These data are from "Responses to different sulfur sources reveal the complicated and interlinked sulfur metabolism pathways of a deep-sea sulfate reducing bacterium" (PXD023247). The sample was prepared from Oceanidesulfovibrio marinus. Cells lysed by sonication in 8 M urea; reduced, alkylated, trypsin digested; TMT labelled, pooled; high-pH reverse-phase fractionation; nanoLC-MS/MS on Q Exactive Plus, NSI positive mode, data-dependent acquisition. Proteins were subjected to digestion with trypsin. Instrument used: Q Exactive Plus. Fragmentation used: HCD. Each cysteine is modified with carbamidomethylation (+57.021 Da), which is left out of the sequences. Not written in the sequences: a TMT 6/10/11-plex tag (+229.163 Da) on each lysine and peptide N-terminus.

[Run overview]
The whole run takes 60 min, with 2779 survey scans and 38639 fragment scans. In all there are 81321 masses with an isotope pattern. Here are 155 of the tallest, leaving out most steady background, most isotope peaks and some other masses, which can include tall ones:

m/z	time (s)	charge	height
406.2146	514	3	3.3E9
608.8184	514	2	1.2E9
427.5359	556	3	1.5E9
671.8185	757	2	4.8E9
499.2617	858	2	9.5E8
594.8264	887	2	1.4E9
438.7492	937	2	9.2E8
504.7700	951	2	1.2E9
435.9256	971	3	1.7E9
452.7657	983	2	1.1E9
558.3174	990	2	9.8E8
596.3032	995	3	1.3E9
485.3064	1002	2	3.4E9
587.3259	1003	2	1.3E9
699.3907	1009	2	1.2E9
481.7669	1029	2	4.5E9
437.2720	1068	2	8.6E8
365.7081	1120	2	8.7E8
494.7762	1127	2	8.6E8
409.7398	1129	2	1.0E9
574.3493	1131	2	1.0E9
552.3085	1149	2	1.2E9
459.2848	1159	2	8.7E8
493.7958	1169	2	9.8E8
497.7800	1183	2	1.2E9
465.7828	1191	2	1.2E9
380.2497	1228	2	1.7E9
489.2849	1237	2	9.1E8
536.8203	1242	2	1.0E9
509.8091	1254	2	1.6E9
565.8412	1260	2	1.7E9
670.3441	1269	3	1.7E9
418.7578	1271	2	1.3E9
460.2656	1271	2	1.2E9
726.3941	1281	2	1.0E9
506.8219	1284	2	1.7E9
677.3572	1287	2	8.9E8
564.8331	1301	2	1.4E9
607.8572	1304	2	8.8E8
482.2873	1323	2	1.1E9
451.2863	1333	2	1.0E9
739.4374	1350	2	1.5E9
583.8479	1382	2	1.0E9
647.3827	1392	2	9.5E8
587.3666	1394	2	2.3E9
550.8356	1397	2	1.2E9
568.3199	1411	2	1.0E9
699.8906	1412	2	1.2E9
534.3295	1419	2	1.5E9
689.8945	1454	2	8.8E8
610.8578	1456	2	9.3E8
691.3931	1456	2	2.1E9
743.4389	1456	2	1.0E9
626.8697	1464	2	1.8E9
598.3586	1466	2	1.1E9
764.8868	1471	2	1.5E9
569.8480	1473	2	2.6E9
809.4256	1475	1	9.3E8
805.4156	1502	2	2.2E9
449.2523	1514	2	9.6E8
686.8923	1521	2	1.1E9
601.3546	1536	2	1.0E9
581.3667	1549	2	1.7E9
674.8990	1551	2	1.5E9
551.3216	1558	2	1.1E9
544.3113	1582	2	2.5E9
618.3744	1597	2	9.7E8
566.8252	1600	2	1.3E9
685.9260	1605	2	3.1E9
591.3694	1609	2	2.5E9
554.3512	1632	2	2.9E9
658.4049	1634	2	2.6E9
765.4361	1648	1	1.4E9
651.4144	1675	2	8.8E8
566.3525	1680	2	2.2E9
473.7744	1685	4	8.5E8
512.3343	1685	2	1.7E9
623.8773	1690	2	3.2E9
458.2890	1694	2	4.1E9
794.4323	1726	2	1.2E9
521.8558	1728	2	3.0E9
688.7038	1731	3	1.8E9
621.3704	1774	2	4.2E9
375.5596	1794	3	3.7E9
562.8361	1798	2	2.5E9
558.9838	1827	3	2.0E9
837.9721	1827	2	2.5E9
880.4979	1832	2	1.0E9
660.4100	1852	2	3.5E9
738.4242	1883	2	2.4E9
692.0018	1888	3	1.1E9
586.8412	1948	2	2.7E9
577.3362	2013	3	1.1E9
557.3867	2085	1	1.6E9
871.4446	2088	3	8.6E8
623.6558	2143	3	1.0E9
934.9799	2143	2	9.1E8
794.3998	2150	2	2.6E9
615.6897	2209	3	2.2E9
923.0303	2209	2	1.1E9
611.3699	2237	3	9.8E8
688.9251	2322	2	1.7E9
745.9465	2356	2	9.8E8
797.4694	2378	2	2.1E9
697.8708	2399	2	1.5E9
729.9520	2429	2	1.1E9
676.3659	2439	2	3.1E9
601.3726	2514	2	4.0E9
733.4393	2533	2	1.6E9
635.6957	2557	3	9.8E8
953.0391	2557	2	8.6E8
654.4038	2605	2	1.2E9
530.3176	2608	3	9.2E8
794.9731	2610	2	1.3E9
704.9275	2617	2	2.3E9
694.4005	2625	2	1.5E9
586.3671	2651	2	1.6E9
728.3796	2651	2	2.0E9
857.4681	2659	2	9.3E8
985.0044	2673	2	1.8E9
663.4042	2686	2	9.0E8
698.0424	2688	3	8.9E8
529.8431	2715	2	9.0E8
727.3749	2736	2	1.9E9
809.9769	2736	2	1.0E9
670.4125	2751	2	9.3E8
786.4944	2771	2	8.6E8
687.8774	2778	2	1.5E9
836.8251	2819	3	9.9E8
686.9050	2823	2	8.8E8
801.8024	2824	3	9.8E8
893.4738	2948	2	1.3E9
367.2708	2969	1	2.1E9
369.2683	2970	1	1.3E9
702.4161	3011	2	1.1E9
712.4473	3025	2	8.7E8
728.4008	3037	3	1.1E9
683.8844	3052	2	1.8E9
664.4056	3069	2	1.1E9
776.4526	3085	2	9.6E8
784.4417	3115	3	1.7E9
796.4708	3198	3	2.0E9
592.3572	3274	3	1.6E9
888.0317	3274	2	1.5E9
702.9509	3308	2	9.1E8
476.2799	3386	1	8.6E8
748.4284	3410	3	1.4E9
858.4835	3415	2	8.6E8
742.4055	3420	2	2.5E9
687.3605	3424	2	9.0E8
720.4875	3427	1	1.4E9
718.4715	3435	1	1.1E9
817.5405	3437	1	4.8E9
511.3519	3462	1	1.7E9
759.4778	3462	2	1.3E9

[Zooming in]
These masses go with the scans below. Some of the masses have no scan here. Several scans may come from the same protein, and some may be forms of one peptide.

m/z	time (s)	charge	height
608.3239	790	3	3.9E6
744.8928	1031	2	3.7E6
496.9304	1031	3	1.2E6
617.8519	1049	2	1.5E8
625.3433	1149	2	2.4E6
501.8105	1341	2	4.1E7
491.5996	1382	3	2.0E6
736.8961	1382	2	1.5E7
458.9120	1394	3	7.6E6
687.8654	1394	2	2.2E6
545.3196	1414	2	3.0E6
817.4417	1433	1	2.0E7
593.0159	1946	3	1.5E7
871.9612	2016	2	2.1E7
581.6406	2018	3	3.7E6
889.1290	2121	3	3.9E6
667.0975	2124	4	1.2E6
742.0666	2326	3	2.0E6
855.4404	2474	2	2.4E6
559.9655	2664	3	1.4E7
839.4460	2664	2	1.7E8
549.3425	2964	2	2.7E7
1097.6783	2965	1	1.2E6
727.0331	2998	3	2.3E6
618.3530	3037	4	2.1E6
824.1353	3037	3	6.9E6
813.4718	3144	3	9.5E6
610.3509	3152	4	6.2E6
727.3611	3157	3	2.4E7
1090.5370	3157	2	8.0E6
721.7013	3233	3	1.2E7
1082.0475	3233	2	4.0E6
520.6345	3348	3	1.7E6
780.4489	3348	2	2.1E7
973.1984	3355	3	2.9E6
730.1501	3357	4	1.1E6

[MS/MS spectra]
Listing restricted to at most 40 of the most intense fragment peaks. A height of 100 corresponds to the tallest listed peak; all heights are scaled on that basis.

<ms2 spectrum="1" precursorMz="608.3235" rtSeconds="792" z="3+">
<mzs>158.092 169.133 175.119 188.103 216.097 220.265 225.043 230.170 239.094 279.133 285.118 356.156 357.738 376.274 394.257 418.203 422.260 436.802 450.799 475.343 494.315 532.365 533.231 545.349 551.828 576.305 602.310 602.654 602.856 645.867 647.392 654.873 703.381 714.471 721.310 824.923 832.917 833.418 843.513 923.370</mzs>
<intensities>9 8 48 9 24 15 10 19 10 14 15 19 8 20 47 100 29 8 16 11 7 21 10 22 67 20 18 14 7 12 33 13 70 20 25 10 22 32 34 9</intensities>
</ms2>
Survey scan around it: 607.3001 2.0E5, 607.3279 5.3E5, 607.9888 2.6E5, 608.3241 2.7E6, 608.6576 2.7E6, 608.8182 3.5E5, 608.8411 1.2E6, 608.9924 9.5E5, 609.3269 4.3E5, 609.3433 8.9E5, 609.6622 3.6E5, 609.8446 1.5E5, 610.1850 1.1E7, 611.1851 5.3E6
Fragment ions: 175.119 y1; 418.203 y4; 533.231 y5; 721.310 y7; 923.370 y9; 394.257 b3++; 450.799 b4++; 494.315 b5++; 551.828 b6++; 645.867 b8++; 703.381 b9++; 824.923 b12++; 158.092 y1-NH3; 230.170 whole tag
Leading candidate: KAEISDTSN(deam)GGER (firm)
Source protein: histidine kinase (E8L03_16710, A0ABX6NIR4)

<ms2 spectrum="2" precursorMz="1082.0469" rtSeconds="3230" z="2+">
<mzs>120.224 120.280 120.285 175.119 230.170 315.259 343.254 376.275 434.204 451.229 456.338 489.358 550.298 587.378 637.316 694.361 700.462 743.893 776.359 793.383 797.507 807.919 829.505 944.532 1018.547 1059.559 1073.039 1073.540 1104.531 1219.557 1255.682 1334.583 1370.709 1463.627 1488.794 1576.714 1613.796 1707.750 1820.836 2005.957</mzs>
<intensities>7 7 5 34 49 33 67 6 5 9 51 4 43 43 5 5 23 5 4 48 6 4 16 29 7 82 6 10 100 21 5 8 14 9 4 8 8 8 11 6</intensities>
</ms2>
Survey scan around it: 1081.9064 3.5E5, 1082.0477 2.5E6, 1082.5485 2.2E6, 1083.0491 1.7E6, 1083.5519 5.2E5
Fragment ions: 175.119 y1; 451.229 y3; 550.298 y4; 793.383 y6; 1104.531 y9; 1219.557 y10; 1334.583 y11; 1463.627 y12; 1576.714 y13; 1707.750 y14; 1820.836 y15; 343.254 b1; 456.338 b2; 587.378 b3; 700.462 b4; 829.505 b5; 944.532 b6; 1059.559 b7; 1255.682 b9; 1370.709 b10; 1613.796 b12; 434.204 y3-NH3; 776.359 y6-NH3; 315.259 a1; 1073.039 p-H2O++; 1073.540 p-NH3++; 230.170 whole tag
Leading candidate: ILMLEDDPVDQDVFER (firm)
Source protein: PAS domain S-box protein (E8L03_20440, A0ABX6NND6)

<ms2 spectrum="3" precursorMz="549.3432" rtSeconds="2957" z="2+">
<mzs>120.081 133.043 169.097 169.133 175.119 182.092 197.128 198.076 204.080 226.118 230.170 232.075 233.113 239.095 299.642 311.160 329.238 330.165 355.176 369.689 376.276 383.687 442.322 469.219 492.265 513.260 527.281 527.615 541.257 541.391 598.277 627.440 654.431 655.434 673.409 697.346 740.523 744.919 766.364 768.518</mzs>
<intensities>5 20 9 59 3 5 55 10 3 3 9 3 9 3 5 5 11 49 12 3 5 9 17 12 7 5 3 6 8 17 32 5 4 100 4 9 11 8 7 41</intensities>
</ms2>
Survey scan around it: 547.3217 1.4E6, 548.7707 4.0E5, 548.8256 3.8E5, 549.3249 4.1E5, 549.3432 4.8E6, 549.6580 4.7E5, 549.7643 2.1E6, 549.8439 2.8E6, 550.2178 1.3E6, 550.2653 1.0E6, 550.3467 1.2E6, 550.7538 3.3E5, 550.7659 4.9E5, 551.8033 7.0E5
Fragment ions: 233.113 y2; 330.165 y3; 329.238 b1; 442.322 b2; 541.391 b3; 655.434 b4; 768.518 b5; 627.440 a4; 740.523 a5; 169.133 PV-CO internal; 197.128 PV internal; 230.170 whole tag
Leading candidate: VIVNIPVD (good)
Source protein: PAS domain S-box protein (E8L03_20440, A0ABX6NND6)

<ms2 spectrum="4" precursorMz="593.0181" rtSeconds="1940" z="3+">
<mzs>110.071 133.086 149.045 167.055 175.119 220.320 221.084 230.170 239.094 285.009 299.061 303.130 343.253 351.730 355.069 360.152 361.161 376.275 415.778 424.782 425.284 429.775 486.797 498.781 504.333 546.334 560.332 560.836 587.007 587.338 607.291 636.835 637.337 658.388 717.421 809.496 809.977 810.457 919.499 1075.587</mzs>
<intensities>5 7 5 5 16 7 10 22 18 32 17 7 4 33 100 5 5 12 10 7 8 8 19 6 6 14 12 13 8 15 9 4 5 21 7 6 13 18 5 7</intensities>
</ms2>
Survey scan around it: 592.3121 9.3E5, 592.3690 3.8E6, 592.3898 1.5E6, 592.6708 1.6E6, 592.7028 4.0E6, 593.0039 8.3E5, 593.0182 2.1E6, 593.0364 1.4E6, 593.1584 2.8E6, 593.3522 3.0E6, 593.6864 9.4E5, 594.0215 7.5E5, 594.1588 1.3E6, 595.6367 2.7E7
Fragment ions: 175.119 y1; 658.388 y6; 919.499 y8; 1075.587 y10; 351.730 b2++; 429.775 b4++; 486.797 b5++; 560.332 b6++; 587.007 p-H2O+++; 587.338 p-NH3+++; 230.170 whole tag; 560.836 b6++ iso1
Leading candidate: KDGVNFPVSVTR (good)
Source protein: PAS domain S-box protein (E8L03_20440, A0ABX6NND6)

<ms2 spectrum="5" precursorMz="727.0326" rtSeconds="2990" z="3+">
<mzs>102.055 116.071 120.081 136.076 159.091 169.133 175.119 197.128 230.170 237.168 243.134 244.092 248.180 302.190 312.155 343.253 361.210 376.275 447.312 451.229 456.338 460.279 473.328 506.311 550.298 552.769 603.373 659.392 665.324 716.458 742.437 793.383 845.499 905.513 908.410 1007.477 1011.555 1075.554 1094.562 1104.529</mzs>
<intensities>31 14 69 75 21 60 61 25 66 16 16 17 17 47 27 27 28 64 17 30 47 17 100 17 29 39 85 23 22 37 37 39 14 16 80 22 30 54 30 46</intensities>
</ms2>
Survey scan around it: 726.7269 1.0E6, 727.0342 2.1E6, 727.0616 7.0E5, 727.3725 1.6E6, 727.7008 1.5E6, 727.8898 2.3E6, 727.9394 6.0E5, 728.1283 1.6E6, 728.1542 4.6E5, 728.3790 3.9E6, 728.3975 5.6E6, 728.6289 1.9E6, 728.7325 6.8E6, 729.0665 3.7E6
Against scan 2, the neutral mass is about 16.00 Da heavier. Recurring here: that scan's b1, b2, y1, y3, y4, y6 and y9. Shifted by that mass: that scan's b3 to 603.373, b4 to 716.458, b5 to 845.499, b7 to 1075.554.
Fragment ions: 175.119 y1; 451.229 y3; 550.298 y4; 665.324 y5; 793.383 y6; 908.410 y7; 1007.477 y8; 1104.529 y9; 552.769 y9++; 343.253 b1; 456.338 b2; 603.373 b3; 716.458 b4; 845.499 b5; 1075.554 b7; 1011.555 b7-CH4SO; 169.133 PV-CO internal; 197.128 PV internal; 243.134 LE internal; 244.092 DQ internal; 312.155 DPV internal; 102.055 imm(E); 120.081 imm(F); 230.170 whole tag
Leading candidate: ILM(ox)LEDDPVDQDVFER (firm)
Source protein: PAS domain S-box protein (E8L03_20440, A0ABX6NND6)

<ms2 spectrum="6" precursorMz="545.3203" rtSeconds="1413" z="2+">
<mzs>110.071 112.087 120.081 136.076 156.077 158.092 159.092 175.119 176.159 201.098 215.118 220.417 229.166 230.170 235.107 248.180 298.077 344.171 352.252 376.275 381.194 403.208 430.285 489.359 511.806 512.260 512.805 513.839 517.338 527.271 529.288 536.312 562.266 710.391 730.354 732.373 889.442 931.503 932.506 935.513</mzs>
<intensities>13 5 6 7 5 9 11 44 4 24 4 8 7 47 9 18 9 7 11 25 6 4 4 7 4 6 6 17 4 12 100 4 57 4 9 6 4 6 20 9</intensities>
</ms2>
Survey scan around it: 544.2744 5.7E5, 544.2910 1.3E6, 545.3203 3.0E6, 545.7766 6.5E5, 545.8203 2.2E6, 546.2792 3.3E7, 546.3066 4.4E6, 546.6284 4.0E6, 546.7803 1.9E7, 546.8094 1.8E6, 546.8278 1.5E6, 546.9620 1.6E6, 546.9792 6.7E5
Fragment ions: no ion series assigned
Leading candidate: no peptide assigned

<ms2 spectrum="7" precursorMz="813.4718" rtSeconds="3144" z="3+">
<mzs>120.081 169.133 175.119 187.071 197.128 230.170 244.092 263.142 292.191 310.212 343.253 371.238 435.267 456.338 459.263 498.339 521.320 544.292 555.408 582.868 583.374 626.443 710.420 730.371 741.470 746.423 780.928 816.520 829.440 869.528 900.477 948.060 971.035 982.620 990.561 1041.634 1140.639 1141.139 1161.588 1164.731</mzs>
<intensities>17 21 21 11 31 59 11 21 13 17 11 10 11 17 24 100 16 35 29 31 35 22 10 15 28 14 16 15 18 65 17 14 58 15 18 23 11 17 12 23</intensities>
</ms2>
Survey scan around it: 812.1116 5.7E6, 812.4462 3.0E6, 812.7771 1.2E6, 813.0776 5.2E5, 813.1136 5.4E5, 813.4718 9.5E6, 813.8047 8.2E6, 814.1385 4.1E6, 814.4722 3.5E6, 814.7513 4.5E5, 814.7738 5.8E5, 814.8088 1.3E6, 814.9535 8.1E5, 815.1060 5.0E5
Fragment ions: 175.119 y1; 498.339 y4; 710.420 y6; 1164.731 y8; 582.868 y8++; 948.060 y15++; 544.292 b3; 730.371 b4; 829.440 b5; 900.477 b6; 1161.588 b9; 971.035 b14++; 120.081 imm(F); 230.170 whole tag; 583.374 y8++ iso1
Leading candidate: AQDWVAFGGLPKPDLPIR (firm)
Source protein: N-acetyltransferase domain-containing protein (E8L03_00510, A0ABX6NA78)

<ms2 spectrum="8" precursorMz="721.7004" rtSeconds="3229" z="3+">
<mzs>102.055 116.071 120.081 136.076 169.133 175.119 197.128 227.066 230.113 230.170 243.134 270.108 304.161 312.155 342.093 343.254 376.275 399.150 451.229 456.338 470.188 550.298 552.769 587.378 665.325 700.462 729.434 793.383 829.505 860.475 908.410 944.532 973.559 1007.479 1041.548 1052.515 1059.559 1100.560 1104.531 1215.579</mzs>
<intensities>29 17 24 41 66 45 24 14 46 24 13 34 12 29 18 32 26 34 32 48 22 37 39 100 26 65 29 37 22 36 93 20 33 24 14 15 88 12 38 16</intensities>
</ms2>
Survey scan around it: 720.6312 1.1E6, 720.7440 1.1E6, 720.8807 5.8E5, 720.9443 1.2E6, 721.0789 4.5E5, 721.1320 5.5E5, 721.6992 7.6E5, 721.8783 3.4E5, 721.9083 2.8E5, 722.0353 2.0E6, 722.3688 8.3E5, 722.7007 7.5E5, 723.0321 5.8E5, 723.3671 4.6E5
Same neutral mass as scan 2, in a different charge state and at about the same time. Recurring here: scan 2's b5, b6, b7, y1, y3, y4, y6 and y9.
Fragment ions: 175.119 y1; 304.161 y2; 451.229 y3; 550.298 y4; 665.325 y5; 793.383 y6; 908.410 y7; 1007.479 y8; 1104.531 y9; 552.769 y9++; 343.254 b1; 456.338 b2; 587.378 b3; 700.462 b4; 829.505 b5; 944.532 b6; 1059.559 b7; 1041.548 b7-H2O; 169.133 PV-CO internal; 197.128 PV internal; 243.134 LE internal; 312.155 DPV internal; 102.055 imm(E); 120.081 imm(F); 230.170 whole tag
Leading candidate: ILMLEDDPVDQDVFER (firm)
Source protein: PAS domain S-box protein (E8L03_20440, A0ABX6NND6)

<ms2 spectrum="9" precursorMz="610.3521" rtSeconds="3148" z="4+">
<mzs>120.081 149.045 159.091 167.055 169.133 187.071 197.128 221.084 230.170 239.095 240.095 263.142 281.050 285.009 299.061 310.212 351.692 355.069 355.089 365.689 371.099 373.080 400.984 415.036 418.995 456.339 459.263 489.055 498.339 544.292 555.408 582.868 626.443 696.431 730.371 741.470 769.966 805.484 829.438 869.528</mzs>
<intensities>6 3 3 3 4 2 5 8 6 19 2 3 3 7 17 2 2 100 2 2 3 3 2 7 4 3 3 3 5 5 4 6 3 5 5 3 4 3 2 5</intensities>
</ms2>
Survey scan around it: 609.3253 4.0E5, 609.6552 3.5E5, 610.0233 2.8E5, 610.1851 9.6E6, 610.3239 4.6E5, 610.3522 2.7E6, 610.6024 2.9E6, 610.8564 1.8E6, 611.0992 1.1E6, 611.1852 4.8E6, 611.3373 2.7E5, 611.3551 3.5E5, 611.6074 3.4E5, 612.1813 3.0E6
Same neutral mass as scan 7, in a different charge state and at about the same time. Recurring here: that scan's b3, b4, b5, y4 and y8++.
Fragment ions: 498.339 y4; 582.868 y8++; 696.431 y11++; 769.966 y12++; 805.484 y13++; 544.292 b3; 730.371 b4; 829.438 b5; 120.081 imm(F); 159.091 imm(W); 230.170 whole tag
Leading candidate: AQDWVAFGGLPKPDLPIR (good)
Source protein: N-acetyltransferase domain-containing protein (E8L03_00510, A0ABX6NA78)

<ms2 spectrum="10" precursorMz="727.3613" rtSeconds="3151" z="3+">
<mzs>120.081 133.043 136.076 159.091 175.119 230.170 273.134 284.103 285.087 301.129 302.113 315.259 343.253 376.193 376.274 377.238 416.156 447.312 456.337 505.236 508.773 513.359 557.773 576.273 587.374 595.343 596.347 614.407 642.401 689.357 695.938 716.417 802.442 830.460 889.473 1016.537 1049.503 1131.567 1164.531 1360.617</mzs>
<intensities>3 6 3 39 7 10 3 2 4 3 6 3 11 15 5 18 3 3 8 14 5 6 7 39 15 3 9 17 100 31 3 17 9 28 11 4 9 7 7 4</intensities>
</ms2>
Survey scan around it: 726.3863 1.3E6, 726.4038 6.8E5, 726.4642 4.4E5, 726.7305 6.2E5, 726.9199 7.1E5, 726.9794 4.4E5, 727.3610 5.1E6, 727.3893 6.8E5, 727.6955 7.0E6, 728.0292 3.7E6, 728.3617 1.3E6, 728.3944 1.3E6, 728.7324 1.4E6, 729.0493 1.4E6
Fragment ions: 175.119 y1; 376.193 y3; 505.236 y4; 576.273 y5; 689.357 y6; 802.442 y7; 889.473 y8; 1049.503 y9; 1164.531 y10; 377.238 b1; 587.374 b3; 716.417 b4; 830.460 b5; 1016.537 b6; 1131.567 b7; 1360.617 b9-H2O; 273.134 NW-CO internal; 301.129 NW internal; 302.113 WD internal; 416.156 NWD internal; 120.081 imm(F); 133.043 imm(C(cam)); 159.091 imm(W); 230.170 whole tag
Leading candidate: FPLENWDCSLIAESNR (firm)
Source protein: N-acetyltransferase domain-containing protein (E8L03_00510, A0ABX6NA78)

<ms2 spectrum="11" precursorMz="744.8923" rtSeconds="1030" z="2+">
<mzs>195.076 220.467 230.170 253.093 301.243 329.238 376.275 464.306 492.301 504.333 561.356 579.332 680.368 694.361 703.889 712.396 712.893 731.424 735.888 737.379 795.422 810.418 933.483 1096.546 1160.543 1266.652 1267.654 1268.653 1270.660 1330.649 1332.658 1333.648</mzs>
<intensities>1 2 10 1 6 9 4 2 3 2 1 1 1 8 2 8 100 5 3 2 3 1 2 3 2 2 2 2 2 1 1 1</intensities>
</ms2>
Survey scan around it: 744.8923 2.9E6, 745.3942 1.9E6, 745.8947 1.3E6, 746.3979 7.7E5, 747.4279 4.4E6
Fragment ions: 376.275 y1; 504.333 y3; 795.422 y6; 1160.543 y9; 329.238 b1; 492.301 b2; 579.332 b3; 694.361 b4; 731.424 y6-CH4SO; 933.483 y8-CH4SO; 1096.546 y9-CH4SO; 301.243 a1; 464.306 a2; 712.893 p-CH4SO++; 735.888 p-H2O++; 230.170 whole tag
Leading candidate: VYSDGSM(ox)GAK (firm)
Source protein: Amidohydrolase (E8L03_07510, A0ABX6NFH0)

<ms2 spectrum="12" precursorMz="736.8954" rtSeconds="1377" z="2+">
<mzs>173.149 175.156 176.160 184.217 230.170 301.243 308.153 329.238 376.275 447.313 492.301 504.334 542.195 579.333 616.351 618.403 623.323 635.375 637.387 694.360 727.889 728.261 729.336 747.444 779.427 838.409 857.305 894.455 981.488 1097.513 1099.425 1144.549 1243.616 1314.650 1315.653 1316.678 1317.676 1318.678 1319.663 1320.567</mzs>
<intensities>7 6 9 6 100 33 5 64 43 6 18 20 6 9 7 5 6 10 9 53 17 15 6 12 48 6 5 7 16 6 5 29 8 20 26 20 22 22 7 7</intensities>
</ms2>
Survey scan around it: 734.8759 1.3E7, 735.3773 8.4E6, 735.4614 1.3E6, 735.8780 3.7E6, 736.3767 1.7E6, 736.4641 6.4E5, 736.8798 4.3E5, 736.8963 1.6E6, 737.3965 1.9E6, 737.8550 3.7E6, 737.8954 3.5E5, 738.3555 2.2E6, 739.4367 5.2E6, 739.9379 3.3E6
Relative to scan 11, this peptide measures about 15.99 Da lighter. Recurring here: that scan's b1, b2, b3, b4, y1 and y3. Shifted by that mass: that scan's y6 to 779.427, y9 to 1144.549.
Fragment ions: 376.275 y1; 447.313 y2; 504.334 y3; 635.375 y4; 779.427 y6; 894.455 y7; 981.488 y8; 1144.549 y9; 329.238 b1; 492.301 b2; 579.333 b3; 694.360 b4; 838.409 b6; 1097.513 b9; 301.243 a1; 727.889 p-H2O++; 230.170 whole tag
Leading candidate: VYSDGSMGAK (firm)
Source protein: Amidohydrolase (E8L03_07510, A0ABX6NFH0)

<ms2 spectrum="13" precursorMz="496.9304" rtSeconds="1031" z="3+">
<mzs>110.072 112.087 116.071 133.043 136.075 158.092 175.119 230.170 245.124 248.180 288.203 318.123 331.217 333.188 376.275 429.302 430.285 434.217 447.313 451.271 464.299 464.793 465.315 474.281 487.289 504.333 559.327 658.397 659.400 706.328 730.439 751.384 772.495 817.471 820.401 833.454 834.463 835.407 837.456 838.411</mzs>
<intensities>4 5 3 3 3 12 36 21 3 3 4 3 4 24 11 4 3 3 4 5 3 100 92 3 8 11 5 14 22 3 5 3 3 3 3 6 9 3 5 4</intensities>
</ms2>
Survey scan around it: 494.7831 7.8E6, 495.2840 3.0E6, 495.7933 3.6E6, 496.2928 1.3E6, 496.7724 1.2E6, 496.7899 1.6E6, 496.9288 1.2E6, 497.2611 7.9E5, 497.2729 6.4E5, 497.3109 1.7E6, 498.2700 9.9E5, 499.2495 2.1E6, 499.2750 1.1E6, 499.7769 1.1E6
Relative to scan 12, the neutral mass is about 15.99 Da heavier. Shared peaks include scan 12's b6, y1, y2 and y3.
Fragment ions: 376.275 y1; 447.313 y2; 504.333 y3; 751.384 b5; 838.411 b6; 429.302 y2-H2O; 430.285 y2-NH3; 820.401 b6-H2O; 136.075 imm(Y); 230.170 whole tag
Leading candidate: VYSDGSM(ox)GAK (good)
Source protein: Amidohydrolase (E8L03_07510, A0ABX6NFH0)

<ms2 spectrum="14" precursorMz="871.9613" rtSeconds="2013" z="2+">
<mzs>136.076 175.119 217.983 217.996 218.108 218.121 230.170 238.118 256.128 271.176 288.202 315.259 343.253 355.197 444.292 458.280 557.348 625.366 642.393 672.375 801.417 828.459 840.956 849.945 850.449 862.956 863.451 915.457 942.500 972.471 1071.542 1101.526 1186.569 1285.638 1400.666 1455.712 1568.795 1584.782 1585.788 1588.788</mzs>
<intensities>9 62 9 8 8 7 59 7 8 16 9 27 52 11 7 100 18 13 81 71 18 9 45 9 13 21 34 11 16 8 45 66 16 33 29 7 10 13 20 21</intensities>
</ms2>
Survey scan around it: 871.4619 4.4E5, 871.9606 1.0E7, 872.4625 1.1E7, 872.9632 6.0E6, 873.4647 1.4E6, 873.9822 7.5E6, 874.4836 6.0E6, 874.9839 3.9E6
Fragment ions: 175.119 y1; 288.202 y2; 444.292 y4; 642.393 y6; 828.459 y8; 942.500 y9; 1071.542 y10; 1186.569 y11; 1285.638 y12; 1400.666 y13; 343.253 b1; 458.280 b2; 557.348 b3; 672.375 b4; 801.417 b5; 915.457 b6; 1101.526 b8; 1455.712 b12; 1568.795 b13; 271.176 y2-NH3; 625.366 y6-NH3; 315.259 a1; 862.956 p-H2O++; 863.451 p-NH3++; 238.118 PTG-H2O internal; 256.128 PTG internal; 355.197 PTGV internal; 230.170 whole tag
Leading candidate: IDVDENGEPTGVLR (firm)
Source protein: Amidohydrolase (E8L03_07510, A0ABX6NFH0)

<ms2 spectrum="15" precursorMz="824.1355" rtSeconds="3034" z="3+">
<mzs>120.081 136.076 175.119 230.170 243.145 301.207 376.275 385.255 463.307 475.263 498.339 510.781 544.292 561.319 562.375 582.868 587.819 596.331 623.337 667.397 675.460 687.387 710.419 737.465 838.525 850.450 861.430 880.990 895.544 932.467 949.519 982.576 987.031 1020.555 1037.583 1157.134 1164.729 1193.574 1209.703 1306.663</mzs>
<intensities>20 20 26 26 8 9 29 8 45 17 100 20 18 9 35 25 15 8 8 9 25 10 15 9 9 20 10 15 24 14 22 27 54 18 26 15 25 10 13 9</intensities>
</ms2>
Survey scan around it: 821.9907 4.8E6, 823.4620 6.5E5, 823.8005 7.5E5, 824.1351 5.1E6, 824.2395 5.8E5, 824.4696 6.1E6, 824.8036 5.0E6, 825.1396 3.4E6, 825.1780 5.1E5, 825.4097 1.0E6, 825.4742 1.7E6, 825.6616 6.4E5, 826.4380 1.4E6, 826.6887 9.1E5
Compared with scan 7, the neutral mass is about 31.99 Da heavier. The peaks in common include that scan's b3, y1, y4, y6, y8 and y8++. Shifted by that mass, divided by the ion's charge: scan 7's b5 to 861.430, b6 to 932.467, b9 to 1193.574, b14++ to 987.031.
Fragment ions: 175.119 y1; 385.255 y3; 498.339 y4; 710.419 y6; 1164.729 y8; 582.868 y8++; 301.207 b1; 544.292 b3; 861.430 b5; 932.467 b6; 1193.574 b9; 1306.663 b10; 880.990 b12++; 987.031 b14++; 667.397 PKPD internal; 120.081 imm(F); 230.170 whole tag
Leading candidate: AQDW(diox)VAFGGLPKPDLPIR (good)
Source protein: N-acetyltransferase domain-containing protein (E8L03_00510, A0ABX6NA78)

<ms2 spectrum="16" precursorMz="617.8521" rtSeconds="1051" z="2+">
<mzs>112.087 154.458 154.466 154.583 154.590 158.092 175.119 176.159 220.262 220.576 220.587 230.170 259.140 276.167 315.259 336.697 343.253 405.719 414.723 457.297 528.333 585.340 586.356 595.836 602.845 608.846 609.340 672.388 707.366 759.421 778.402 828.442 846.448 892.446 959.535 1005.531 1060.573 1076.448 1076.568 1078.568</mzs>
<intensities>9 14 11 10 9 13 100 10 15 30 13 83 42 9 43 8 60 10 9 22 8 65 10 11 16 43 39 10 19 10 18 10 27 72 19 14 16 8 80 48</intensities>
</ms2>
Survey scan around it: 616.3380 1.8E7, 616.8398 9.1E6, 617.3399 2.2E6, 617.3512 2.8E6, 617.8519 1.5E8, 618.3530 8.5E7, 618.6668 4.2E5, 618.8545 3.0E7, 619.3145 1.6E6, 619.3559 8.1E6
Fragment ions: 175.119 y1; 276.167 y2; 707.366 y7; 778.402 y8; 892.446 y9; 343.253 b1; 457.297 b2; 528.333 b3; 672.388 b5; 759.421 b6; 846.448 b7; 959.535 b8; 1060.573 b9; 158.092 y1-NH3; 259.140 y2-NH3; 828.442 b7-H2O; 315.259 a1; 608.846 p-H2O++; 609.340 p-NH3++; 112.087 imm(R-NH3); 230.170 whole tag
Leading candidate: INAGSSSITR (firm)
Source protein: DUF169 domain-containing protein (DQK91_10965, A0A6P1ZIZ5)

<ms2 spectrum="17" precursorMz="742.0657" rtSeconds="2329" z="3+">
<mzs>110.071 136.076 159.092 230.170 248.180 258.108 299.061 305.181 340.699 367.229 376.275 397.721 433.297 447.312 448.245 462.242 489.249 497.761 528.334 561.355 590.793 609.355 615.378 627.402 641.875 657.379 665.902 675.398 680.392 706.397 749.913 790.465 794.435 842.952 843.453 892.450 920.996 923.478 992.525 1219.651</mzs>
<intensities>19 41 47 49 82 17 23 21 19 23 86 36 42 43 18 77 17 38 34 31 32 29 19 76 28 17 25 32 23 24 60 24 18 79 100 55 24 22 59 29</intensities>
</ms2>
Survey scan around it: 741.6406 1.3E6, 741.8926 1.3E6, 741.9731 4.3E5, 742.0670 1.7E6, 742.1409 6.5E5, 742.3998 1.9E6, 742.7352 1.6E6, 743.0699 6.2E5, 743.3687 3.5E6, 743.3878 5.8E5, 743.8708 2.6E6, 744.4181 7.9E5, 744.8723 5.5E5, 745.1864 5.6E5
Fragment ions: 376.275 y1; 447.312 y2; 561.355 y3; 675.398 y4; 892.450 y6; 528.334 b3; 627.402 b4; 790.465 b5; 992.525 b7; 1219.651 b10; 136.076 imm(Y); 230.170 whole tag
Leading candidate: GQIVYSDLGGLGCNNAK (firm)
Source protein: DUF169 domain-containing protein (DQK91_10965, A0A6P1ZIZ5)

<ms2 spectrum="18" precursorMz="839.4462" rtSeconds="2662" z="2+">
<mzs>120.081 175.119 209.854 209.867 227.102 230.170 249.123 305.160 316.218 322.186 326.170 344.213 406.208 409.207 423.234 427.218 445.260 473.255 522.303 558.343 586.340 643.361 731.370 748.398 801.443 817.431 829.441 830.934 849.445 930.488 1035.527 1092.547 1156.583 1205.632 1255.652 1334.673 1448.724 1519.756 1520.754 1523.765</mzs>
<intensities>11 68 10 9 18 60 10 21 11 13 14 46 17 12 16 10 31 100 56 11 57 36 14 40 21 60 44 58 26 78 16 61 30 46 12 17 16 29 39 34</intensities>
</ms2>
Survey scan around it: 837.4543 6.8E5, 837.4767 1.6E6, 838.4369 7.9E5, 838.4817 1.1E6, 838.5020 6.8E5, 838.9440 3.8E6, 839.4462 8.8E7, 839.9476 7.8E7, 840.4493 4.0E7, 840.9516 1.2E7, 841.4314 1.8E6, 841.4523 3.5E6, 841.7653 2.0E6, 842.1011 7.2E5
Fragment ions: 175.119 y1; 322.186 y2; 423.234 y3; 522.303 y4; 748.398 y6; 849.445 y7; 1035.527 y8; 1092.547 y9; 1205.632 y10; 1334.673 y11; 344.213 b1; 473.255 b2; 586.340 b3; 643.361 b4; 829.441 b5; 930.488 b6; 1156.583 b8; 1255.652 b9; 305.160 y2-NH3; 406.208 y3-NH3; 731.370 y6-NH3; 316.218 a1; 445.260 a2; 558.343 a3; 801.443 a5; 830.934 p-NH3++; 227.102 PE internal; 249.123 TF internal; 326.170 PEV internal; 427.218 TPEV internal; 120.081 imm(F); 230.170 whole tag
Leading candidate: NELGWTPEVTFR (firm)
Source protein: GDP-mannose 4,6-dehydratase (gmd, A0A6P1ZKI0)

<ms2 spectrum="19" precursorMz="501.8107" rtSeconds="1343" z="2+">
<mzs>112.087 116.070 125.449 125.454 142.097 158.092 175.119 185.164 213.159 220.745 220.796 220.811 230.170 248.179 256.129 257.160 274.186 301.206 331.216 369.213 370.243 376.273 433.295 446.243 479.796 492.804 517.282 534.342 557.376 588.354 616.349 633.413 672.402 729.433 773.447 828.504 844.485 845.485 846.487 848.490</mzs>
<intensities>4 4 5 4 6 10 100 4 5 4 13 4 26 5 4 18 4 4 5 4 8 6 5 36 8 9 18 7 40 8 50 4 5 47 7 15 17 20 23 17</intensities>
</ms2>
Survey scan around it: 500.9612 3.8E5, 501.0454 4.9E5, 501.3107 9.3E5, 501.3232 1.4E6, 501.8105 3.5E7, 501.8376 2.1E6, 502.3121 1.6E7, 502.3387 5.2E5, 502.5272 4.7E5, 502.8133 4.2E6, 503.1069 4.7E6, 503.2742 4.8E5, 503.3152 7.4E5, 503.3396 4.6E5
Fragment ions: 175.119 y1; 274.186 y2; 557.376 y5; 672.402 y6; 331.216 b1; 446.243 b2; 517.282 b3; 616.349 b4; 729.433 b5; 828.504 b6; 158.092 y1-NH3; 257.160 y2-NH3; 370.243 y3-NH3; 588.354 a4; 492.804 p-H2O++; 185.164 VL-CO internal; 213.159 VL internal; 112.087 imm(R-NH3); 230.170 whole tag
Leading candidate: TDAVLVR (firm)
Source protein: Amidohydrolase (E8L03_07510, A0ABX6NFH0)

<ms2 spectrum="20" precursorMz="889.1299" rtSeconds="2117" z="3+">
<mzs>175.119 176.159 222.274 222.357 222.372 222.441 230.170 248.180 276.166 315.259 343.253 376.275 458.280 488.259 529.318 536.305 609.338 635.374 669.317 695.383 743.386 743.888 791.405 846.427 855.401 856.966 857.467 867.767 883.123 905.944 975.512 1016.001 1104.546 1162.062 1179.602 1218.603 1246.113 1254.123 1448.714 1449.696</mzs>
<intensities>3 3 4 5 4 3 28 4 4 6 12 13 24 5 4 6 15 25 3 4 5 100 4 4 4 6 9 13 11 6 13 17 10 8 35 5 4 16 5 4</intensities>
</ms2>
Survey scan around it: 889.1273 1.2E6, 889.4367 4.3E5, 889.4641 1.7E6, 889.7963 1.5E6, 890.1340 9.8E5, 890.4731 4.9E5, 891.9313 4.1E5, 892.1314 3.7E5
Fragment ions: 376.275 y1; 536.305 y2; 635.374 y3; 975.512 y7; 488.259 y7++; 1179.602 y9; 1448.714 y12; 1104.546 y20++; 1162.062 y21++; 343.253 b1; 458.280 b2; 529.318 b3; 609.338 b10++; 743.888 b13++; 1016.001 b19++; 315.259 a1; 883.123 p-H2O+++; 230.170 whole tag
Leading candidate: IN(deam)AGSSSITRPGDGFPGADVCK (good)
Source protein: DUF169 domain-containing protein (DQK91_10965, A0A6P1ZIZ5)

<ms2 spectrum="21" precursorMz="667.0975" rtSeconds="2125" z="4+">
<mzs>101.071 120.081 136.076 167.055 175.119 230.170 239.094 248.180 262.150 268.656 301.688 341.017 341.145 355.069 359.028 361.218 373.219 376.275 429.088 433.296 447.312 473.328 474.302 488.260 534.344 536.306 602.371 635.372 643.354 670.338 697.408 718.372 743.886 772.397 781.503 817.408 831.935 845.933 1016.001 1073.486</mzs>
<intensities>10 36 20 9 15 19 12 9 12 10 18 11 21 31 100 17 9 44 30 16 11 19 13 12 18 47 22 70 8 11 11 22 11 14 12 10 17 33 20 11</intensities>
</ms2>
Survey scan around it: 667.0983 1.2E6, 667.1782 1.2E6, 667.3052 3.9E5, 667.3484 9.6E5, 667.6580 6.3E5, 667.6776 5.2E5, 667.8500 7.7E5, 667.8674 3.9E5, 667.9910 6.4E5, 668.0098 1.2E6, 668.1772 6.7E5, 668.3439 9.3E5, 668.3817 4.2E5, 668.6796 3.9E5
The same neutral mass as scan 20, in a different charge state and at about the same time. Shared peaks include that scan's b13++, b19++, y1, y2, y3 and y7++.
Fragment ions: 376.275 y1; 536.306 y2; 268.656 y2++; 635.372 y3; 488.260 y7++; 743.886 b13++; 772.397 b14++; 845.933 b15++; 1016.001 b19++; 341.145 PGAD internal; 120.081 imm(F); 230.170 whole tag
Leading candidate: IN(deam)AGSSSITRPGDGFPGADVCK (fair)
Source protein: DUF169 domain-containing protein (DQK91_10965, A0A6P1ZIZ5), if the peptide is right

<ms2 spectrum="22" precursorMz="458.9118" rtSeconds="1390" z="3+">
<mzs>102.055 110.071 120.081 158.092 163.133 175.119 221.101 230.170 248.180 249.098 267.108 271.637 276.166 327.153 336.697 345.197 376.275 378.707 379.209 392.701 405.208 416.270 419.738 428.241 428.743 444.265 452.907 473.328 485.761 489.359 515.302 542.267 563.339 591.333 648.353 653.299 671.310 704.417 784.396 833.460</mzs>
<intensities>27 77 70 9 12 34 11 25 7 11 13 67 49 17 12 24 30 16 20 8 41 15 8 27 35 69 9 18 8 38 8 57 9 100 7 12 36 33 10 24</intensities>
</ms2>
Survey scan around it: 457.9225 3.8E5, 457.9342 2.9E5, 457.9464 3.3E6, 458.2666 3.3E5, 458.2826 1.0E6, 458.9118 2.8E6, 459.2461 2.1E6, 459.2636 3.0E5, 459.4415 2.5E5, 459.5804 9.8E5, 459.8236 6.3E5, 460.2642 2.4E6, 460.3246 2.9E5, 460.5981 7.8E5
Fragment ions: 175.119 y1; 276.166 y2; 405.208 y3; 542.267 y4; 271.637 y4++; 671.310 y5; 784.396 y6; 392.701 y6++; 345.197 b1; 444.265 b2; 591.333 b3; 704.417 b4; 833.460 b5; 485.761 b6++; 158.092 y1-NH3; 653.299 y5-H2O; 327.153 y5-H2O++; 416.270 a2; 563.339 a3; 452.907 p-H2O+++; 249.098 EH-H2O internal; 267.108 EH internal; 102.055 imm(E); 110.071 imm(H); 120.081 imm(F); 230.170 whole tag
Leading candidate: DVFLEHETR (firm)
Source protein: HhH-GPD domain-containing protein (E8L03_16755, A0ABX6NLH2)

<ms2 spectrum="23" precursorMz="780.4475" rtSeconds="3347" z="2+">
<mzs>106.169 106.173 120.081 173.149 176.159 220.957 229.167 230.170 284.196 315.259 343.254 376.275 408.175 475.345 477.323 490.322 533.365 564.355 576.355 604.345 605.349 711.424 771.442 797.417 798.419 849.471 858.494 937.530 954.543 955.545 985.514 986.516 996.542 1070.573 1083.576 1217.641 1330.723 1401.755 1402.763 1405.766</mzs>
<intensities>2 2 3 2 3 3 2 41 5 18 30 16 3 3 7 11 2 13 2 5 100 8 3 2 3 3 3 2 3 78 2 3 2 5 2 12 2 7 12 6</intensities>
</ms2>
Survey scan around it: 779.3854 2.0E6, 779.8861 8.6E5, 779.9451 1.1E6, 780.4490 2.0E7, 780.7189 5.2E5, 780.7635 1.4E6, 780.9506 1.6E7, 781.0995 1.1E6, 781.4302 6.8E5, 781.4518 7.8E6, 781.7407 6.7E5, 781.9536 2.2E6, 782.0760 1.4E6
Fragment ions: 376.275 y1; 477.323 y2; 564.355 y3; 711.424 y4; 858.494 y5; 955.545 y6; 1070.573 y7; 1217.641 y8; 343.254 b1; 490.322 b2; 605.349 b3; 849.471 b5; 996.542 b6; 1083.576 b7; 937.530 y6-H2O; 315.259 a1; 771.442 p-H2O++; 120.081 imm(F); 230.170 whole tag
Leading candidate: IFDPFFSTK (firm)
Source protein: histidine kinase (E8L03_16710, A0ABX6NIR4)

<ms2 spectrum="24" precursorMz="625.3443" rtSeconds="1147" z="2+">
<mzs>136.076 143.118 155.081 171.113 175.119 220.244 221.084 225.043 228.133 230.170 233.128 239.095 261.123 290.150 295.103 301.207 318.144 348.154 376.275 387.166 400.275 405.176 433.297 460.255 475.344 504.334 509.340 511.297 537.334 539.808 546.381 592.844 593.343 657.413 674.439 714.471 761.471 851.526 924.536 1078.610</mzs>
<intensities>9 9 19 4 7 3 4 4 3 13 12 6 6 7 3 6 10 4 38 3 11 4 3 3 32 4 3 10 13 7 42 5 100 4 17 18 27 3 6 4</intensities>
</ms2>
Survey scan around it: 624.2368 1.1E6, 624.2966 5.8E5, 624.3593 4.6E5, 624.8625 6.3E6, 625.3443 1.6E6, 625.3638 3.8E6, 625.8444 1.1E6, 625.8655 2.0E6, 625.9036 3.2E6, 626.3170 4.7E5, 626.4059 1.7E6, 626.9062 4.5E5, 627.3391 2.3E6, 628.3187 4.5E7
Fragment ions: 175.119 y1; 593.343 p-CH4SO++; 230.170 whole tag
Leading candidate: TVAENLAM(ox)R (speculative)
Source protein: histidine kinase (E8L03_16710, A0ABX6NIR4), if the peptide is right
Likely also present: AVHPLAGK (2+, m/z 625.90): 376.275 y1; 400.275 b2; 433.297 y2; 504.334 y3; 537.334 b3; 714.471 y5; 851.526 y6

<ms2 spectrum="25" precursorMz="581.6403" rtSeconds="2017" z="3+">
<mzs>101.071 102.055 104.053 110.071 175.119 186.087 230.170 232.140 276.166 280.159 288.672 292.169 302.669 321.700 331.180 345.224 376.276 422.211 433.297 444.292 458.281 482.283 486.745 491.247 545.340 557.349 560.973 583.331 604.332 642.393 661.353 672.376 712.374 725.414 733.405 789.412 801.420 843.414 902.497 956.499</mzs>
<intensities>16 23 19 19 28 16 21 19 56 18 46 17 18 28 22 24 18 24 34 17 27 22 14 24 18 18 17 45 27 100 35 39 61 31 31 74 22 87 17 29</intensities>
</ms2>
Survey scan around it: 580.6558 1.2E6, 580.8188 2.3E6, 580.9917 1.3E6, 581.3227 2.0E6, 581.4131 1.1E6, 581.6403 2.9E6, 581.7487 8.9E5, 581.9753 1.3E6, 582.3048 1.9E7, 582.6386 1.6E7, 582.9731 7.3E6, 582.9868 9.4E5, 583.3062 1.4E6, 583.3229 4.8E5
The same neutral mass as scan 14, in a different charge state and at about the same time. Shared peaks include that scan's b2, b3, b4, b5, y1, y4 and y6.
Fragment ions: 175.119 y1; 444.292 y4; 545.340 y5; 642.393 y6; 321.700 y6++; 458.281 b2; 557.349 b3; 672.376 b4; 801.420 b5; 102.055 imm(E); 230.170 whole tag
Leading candidate: IDVDENGEPTGVLR (firm)
Source protein: Amidohydrolase (E8L03_07510, A0ABX6NFH0)
Likely also present: M(ox)NIGQIMETHLGR (3+, m/z 582.31): 232.140 y2; 345.224 y3; 482.283 y4; 491.247 b2; 583.331 y5; 604.332 b3; 661.353 b4; 712.374 y6; 789.412 b5; 843.414 y7; 902.497 b6; 956.499 y8

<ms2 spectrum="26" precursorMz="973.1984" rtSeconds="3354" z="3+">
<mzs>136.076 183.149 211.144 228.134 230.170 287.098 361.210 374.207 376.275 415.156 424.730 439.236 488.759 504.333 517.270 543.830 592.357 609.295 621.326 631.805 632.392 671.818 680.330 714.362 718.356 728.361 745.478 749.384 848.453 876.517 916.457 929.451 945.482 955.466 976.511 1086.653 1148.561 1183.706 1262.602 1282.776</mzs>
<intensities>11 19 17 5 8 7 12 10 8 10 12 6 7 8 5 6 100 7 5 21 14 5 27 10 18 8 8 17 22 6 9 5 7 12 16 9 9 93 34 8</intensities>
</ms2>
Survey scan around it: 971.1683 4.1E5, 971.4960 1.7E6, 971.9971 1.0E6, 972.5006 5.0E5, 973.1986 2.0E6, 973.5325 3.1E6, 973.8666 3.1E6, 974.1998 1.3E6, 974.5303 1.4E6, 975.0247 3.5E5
Fragment ions: 376.275 y1; 504.333 y2; 632.392 y3; 745.478 y4; 876.517 y5; 1086.653 y7; 543.830 y7++; 1183.706 y8; 592.357 y8++; 1282.776 y9; 361.210 b1; 621.326 b3; 749.384 b4; 848.453 b5; 976.511 b6; 1148.561 b8; 1262.602 b9; 183.149 PL-CO internal; 211.144 PL internal; 228.134 QV internal; 287.098 GDN internal; 374.207 PLY internal; 415.156 QGDN internal; 439.236 PPLM internal; 136.076 imm(Y); 230.170 whole tag
Leading candidate: MPYQVQGDNPLYVPPLMIQQK (firm)
Source protein: N-acetyltransferase domain-containing protein (E8L03_00510, A0ABX6NA78)

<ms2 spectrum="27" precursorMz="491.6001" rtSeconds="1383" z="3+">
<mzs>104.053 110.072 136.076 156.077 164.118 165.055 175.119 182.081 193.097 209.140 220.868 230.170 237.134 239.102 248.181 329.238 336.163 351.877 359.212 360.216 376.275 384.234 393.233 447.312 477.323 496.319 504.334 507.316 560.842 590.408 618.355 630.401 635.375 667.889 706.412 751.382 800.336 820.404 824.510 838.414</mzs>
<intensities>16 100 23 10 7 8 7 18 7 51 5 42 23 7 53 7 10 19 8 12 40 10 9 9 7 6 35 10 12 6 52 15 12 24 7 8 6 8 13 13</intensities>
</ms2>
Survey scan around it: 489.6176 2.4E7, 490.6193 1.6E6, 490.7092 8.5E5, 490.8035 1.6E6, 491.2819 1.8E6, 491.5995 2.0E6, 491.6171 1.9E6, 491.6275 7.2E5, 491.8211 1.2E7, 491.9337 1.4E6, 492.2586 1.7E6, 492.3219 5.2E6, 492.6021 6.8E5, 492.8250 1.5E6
The same neutral mass as scan 12, in a different charge state and at about the same time. The peaks in common include that scan's b1, b6, y1, y2, y3 and y4.
Fragment ions: 376.275 y1; 447.312 y2; 504.334 y3; 635.375 y4; 329.238 b1; 751.382 b5; 838.414 b6; 820.404 b6-H2O; 104.053 imm(M); 136.076 imm(Y); 230.170 whole tag
Leading candidate: VYSDGSMGAK (firm)
Source protein: Amidohydrolase (E8L03_07510, A0ABX6NFH0)

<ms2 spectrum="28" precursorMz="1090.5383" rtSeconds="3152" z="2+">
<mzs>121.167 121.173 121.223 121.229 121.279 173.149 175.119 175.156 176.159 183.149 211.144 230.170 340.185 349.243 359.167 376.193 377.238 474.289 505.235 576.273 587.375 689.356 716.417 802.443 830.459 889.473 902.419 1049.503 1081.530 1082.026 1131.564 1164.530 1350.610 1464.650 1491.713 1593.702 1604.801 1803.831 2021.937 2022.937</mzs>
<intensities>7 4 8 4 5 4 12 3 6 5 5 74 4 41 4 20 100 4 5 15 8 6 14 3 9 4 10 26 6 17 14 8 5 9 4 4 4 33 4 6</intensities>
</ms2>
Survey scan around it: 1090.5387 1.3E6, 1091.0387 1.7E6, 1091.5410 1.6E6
The same neutral mass as scan 10, at another charge and at about the same time. Shared peaks include scan 10's y3, y4, y5, y6, y7, y8, y9 and y10.
Fragment ions: 175.119 y1; 376.193 y3; 505.235 y4; 576.273 y5; 689.356 y6; 802.443 y7; 889.473 y8; 1049.503 y9; 1164.530 y10; 1350.610 y11; 1464.650 y12; 1593.702 y13; 1803.831 y15; 902.419 y15++; 377.238 b1; 474.289 b2; 587.375 b3; 716.417 b4; 830.459 b5; 1131.564 b7; 1491.713 b10; 1604.801 b11; 359.167 y3-NH3; 349.243 a1; 1081.530 p-H2O++; 1082.026 p-NH3++; 183.149 PL-CO internal; 211.144 PL internal; 340.185 PLE internal; 230.170 whole tag
Leading candidate: FPLENWDCSLIAESNR (firm)
Source protein: N-acetyltransferase domain-containing protein (E8L03_00510, A0ABX6NA78)

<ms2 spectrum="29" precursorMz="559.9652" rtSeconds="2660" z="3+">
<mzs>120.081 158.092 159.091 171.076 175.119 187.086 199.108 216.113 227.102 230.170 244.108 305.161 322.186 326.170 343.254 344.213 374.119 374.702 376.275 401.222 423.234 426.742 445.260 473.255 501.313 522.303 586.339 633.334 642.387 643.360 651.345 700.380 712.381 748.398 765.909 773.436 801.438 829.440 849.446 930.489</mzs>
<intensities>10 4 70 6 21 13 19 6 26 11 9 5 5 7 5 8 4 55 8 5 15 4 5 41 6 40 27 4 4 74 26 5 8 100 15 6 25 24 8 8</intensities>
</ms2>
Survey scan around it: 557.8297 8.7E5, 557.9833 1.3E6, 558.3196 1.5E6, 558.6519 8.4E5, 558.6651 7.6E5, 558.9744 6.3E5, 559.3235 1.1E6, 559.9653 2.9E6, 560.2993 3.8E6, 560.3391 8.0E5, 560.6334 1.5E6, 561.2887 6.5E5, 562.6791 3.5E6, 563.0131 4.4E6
The same neutral mass as scan 18, in a different charge state and at about the same time. Recurring here: that scan's b5, b6, y1, y2, y3, y4, y6 and y7.
Fragment ions: 175.119 y1; 322.186 y2; 423.234 y3; 522.303 y4; 651.345 y5; 748.398 y6; 374.702 y6++; 849.446 y7; 344.213 b1; 473.255 b2; 586.339 b3; 643.360 b4; 829.440 b5; 930.489 b6; 158.092 y1-NH3; 305.161 y2-NH3; 633.334 y5-H2O; 445.260 a2; 199.108 TP internal; 216.113 GW-CO internal; 227.102 PE internal; 244.108 GW internal; 326.170 PEV internal; 120.081 imm(F); 159.091 imm(W); 230.170 whole tag
Leading candidate: NELGWTPEVTFR (firm)
Source protein: GDP-mannose 4,6-dehydratase (gmd, A0A6P1ZKI0)

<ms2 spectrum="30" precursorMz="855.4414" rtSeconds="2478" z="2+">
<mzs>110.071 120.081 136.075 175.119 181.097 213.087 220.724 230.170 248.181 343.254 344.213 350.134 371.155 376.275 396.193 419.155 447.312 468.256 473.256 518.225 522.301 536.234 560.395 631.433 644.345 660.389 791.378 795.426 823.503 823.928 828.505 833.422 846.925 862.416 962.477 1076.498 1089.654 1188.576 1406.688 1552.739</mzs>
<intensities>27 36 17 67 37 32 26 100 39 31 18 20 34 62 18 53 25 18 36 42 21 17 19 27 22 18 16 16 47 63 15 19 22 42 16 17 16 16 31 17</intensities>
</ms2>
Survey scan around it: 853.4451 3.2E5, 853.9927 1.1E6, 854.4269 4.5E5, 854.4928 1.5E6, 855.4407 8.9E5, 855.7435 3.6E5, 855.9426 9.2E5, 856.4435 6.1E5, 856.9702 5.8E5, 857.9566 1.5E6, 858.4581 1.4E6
Fragment ions: 175.119 y1; 522.301 y4; 344.213 b1; 473.256 b2; 962.477 b6; 1188.576 b8; 846.925 p-NH3++; 120.081 imm(F); 230.170 whole tag
Leading candidate: NELGW(diox)TPEVTFR (speculative)
Source protein: GDP-mannose 4,6-dehydratase (gmd, A0A6P1ZKI0), if the peptide is right

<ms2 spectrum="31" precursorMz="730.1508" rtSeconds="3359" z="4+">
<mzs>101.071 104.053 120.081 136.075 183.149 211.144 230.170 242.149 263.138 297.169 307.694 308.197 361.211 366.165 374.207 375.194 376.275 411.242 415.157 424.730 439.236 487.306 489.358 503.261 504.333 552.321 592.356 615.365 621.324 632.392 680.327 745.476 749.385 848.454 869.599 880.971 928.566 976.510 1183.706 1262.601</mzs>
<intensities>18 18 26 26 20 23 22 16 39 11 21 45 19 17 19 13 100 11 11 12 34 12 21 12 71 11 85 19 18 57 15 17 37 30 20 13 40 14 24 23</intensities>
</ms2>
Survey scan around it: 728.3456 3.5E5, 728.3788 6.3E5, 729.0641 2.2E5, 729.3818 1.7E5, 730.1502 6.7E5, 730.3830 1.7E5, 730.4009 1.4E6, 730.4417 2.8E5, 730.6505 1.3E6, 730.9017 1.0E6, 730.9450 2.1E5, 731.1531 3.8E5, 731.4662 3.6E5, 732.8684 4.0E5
The same neutral mass as scan 26, at another charge and at about the same time. Shared peaks include that scan's b6, b9, y1, y2, y3, y4, y8 and y8++.
Fragment ions: 376.275 y1; 504.333 y2; 632.392 y3; 745.476 y4; 1183.706 y8; 592.356 y8++; 361.211 b1; 621.324 b3; 749.385 b4; 848.454 b5; 976.510 b6; 1262.601 b9; 487.306 y2-NH3; 615.365 y3-NH3; 183.149 PL-CO internal; 211.144 PL internal; 242.149 IQ internal; 263.138 YV internal; 308.197 PPL internal; 374.207 PLY internal; 415.157 QGDN internal; 439.236 PPLM internal; 552.321 PPLMI internal; 101.071 imm(Q); 104.053 imm(M); 136.075 imm(Y); 230.170 whole tag
Leading candidate: MPYQVQGDNPLYVPPLMIQQK (firm)
Source protein: N-acetyltransferase domain-containing protein (E8L03_00510, A0ABX6NA78)

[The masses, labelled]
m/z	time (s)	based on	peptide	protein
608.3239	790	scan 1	KAEISDTSN(deam)GGER	histidine kinase (A0ABX6NIR4)
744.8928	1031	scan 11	VYSDGSM(ox)GAK	Amidohydrolase (A0ABX6NFH0)
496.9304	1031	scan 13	VYSDGSM(ox)GAK	Amidohydrolase (A0ABX6NFH0)
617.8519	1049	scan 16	INAGSSSITR	DUF169 domain-containing protein (A0A6P1ZIZ5)
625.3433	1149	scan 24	TVAENLAM(ox)R (only a guess)	histidine kinase (A0ABX6NIR4), if the peptide is right
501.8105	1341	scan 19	TDAVLVR	Amidohydrolase (A0ABX6NFH0)
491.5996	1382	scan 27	VYSDGSMGAK	Amidohydrolase (A0ABX6NFH0)
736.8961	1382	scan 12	VYSDGSMGAK	Amidohydrolase (A0ABX6NFH0)
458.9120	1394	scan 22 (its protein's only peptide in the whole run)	DVFLEHETR	HhH-GPD domain-containing protein (A0ABX6NLH2) (rests on one peptide)
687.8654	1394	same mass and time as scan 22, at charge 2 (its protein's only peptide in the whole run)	DVFLEHETR	HhH-GPD domain-containing protein (A0ABX6NLH2) (rests on one peptide)
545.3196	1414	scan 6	not assigned	-
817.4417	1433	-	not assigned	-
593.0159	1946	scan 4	KDGVNFPVSVTR	PAS domain S-box protein (A0ABX6NND6)
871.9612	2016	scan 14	IDVDENGEPTGVLR	Amidohydrolase (A0ABX6NFH0)
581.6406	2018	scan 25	IDVDENGEPTGVLR	Amidohydrolase (A0ABX6NFH0)
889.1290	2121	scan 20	IN(deam)AGSSSITRPGDGFPGADVCK	DUF169 domain-containing protein (A0A6P1ZIZ5)
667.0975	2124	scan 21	IN(deam)AGSSSITRPGDGFPGADVCK (uncertain)	DUF169 domain-containing protein (A0A6P1ZIZ5), if the peptide is right
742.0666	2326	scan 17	GQIVYSDLGGLGCNNAK	DUF169 domain-containing protein (A0A6P1ZIZ5)
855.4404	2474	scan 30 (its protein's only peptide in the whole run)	NELGW(diox)TPEVTFR (only a guess)	gmd, if the peptide is right (rests on one peptide)
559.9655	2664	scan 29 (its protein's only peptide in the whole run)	NELGWTPEVTFR	gmd (rests on one peptide)
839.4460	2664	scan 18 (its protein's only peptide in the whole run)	NELGWTPEVTFR	gmd (rests on one peptide)
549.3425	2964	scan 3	VIVNIPVD	PAS domain S-box protein (A0ABX6NND6)
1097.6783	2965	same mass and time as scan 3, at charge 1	VIVNIPVD	PAS domain S-box protein (A0ABX6NND6)
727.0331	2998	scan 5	ILM(ox)LEDDPVDQDVFER	PAS domain S-box protein (A0ABX6NND6)
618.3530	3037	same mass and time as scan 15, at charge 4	AQDW(diox)VAFGGLPKPDLPIR	N-acetyltransferase domain-containing protein (A0ABX6NA78)
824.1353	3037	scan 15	AQDW(diox)VAFGGLPKPDLPIR	N-acetyltransferase domain-containing protein (A0ABX6NA78)
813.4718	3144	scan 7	AQDWVAFGGLPKPDLPIR	N-acetyltransferase domain-containing protein (A0ABX6NA78)
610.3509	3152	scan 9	AQDWVAFGGLPKPDLPIR	N-acetyltransferase domain-containing protein (A0ABX6NA78)
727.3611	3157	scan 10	FPLENWDCSLIAESNR	N-acetyltransferase domain-containing protein (A0ABX6NA78)
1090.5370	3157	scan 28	FPLENWDCSLIAESNR	N-acetyltransferase domain-containing protein (A0ABX6NA78)
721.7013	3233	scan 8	ILMLEDDPVDQDVFER	PAS domain S-box protein (A0ABX6NND6)
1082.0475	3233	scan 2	ILMLEDDPVDQDVFER	PAS domain S-box protein (A0ABX6NND6)
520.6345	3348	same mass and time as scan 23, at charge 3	IFDPFFSTK	histidine kinase (A0ABX6NIR4)
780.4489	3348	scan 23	IFDPFFSTK	histidine kinase (A0ABX6NIR4)
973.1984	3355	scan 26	MPYQVQGDNPLYVPPLMIQQK	N-acetyltransferase domain-containing protein (A0ABX6NA78)
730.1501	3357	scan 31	MPYQVQGDNPLYVPPLMIQQK	N-acetyltransferase domain-containing protein (A0ABX6NA78)

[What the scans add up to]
- Scans 1 and 23: 2 peptides of histidine kinase (E8L03_16710, A0ABX6NIR4). These scans cover residues 401-413 and 624-632 of its 728 residues. Scan 24 may belong here too.
- Scans 2, 3, 4, 5 and 8: 3 peptides of PAS domain S-box protein (E8L03_20440, A0ABX6NND6). These scans cover residues 7-22, 207-218 and 463-470 of its 470 residues.
- Scans 7, 9, 10, 15, 26, 28 and 31: 3 peptides of N-acetyltransferase domain-containing protein (E8L03_00510, A0ABX6NA78). These scans cover residues 21-41, 168-185 and 338-353 of its 379 residues.
- Scans 11, 12, 13, 14, 19, 25 and 27: 3 peptides of Amidohydrolase (E8L03_07510, A0ABX6NFH0). These scans cover residues 23-29, 170-183 and 286-295 of its 538 residues.
- Scans 16, 17 and 20: 3 peptides of DUF169 domain-containing protein (DQK91_10965, A0A6P1ZIZ5). These scans cover residues 62-78 and 226-247 of its 258 residues. Scan 21 may belong here too.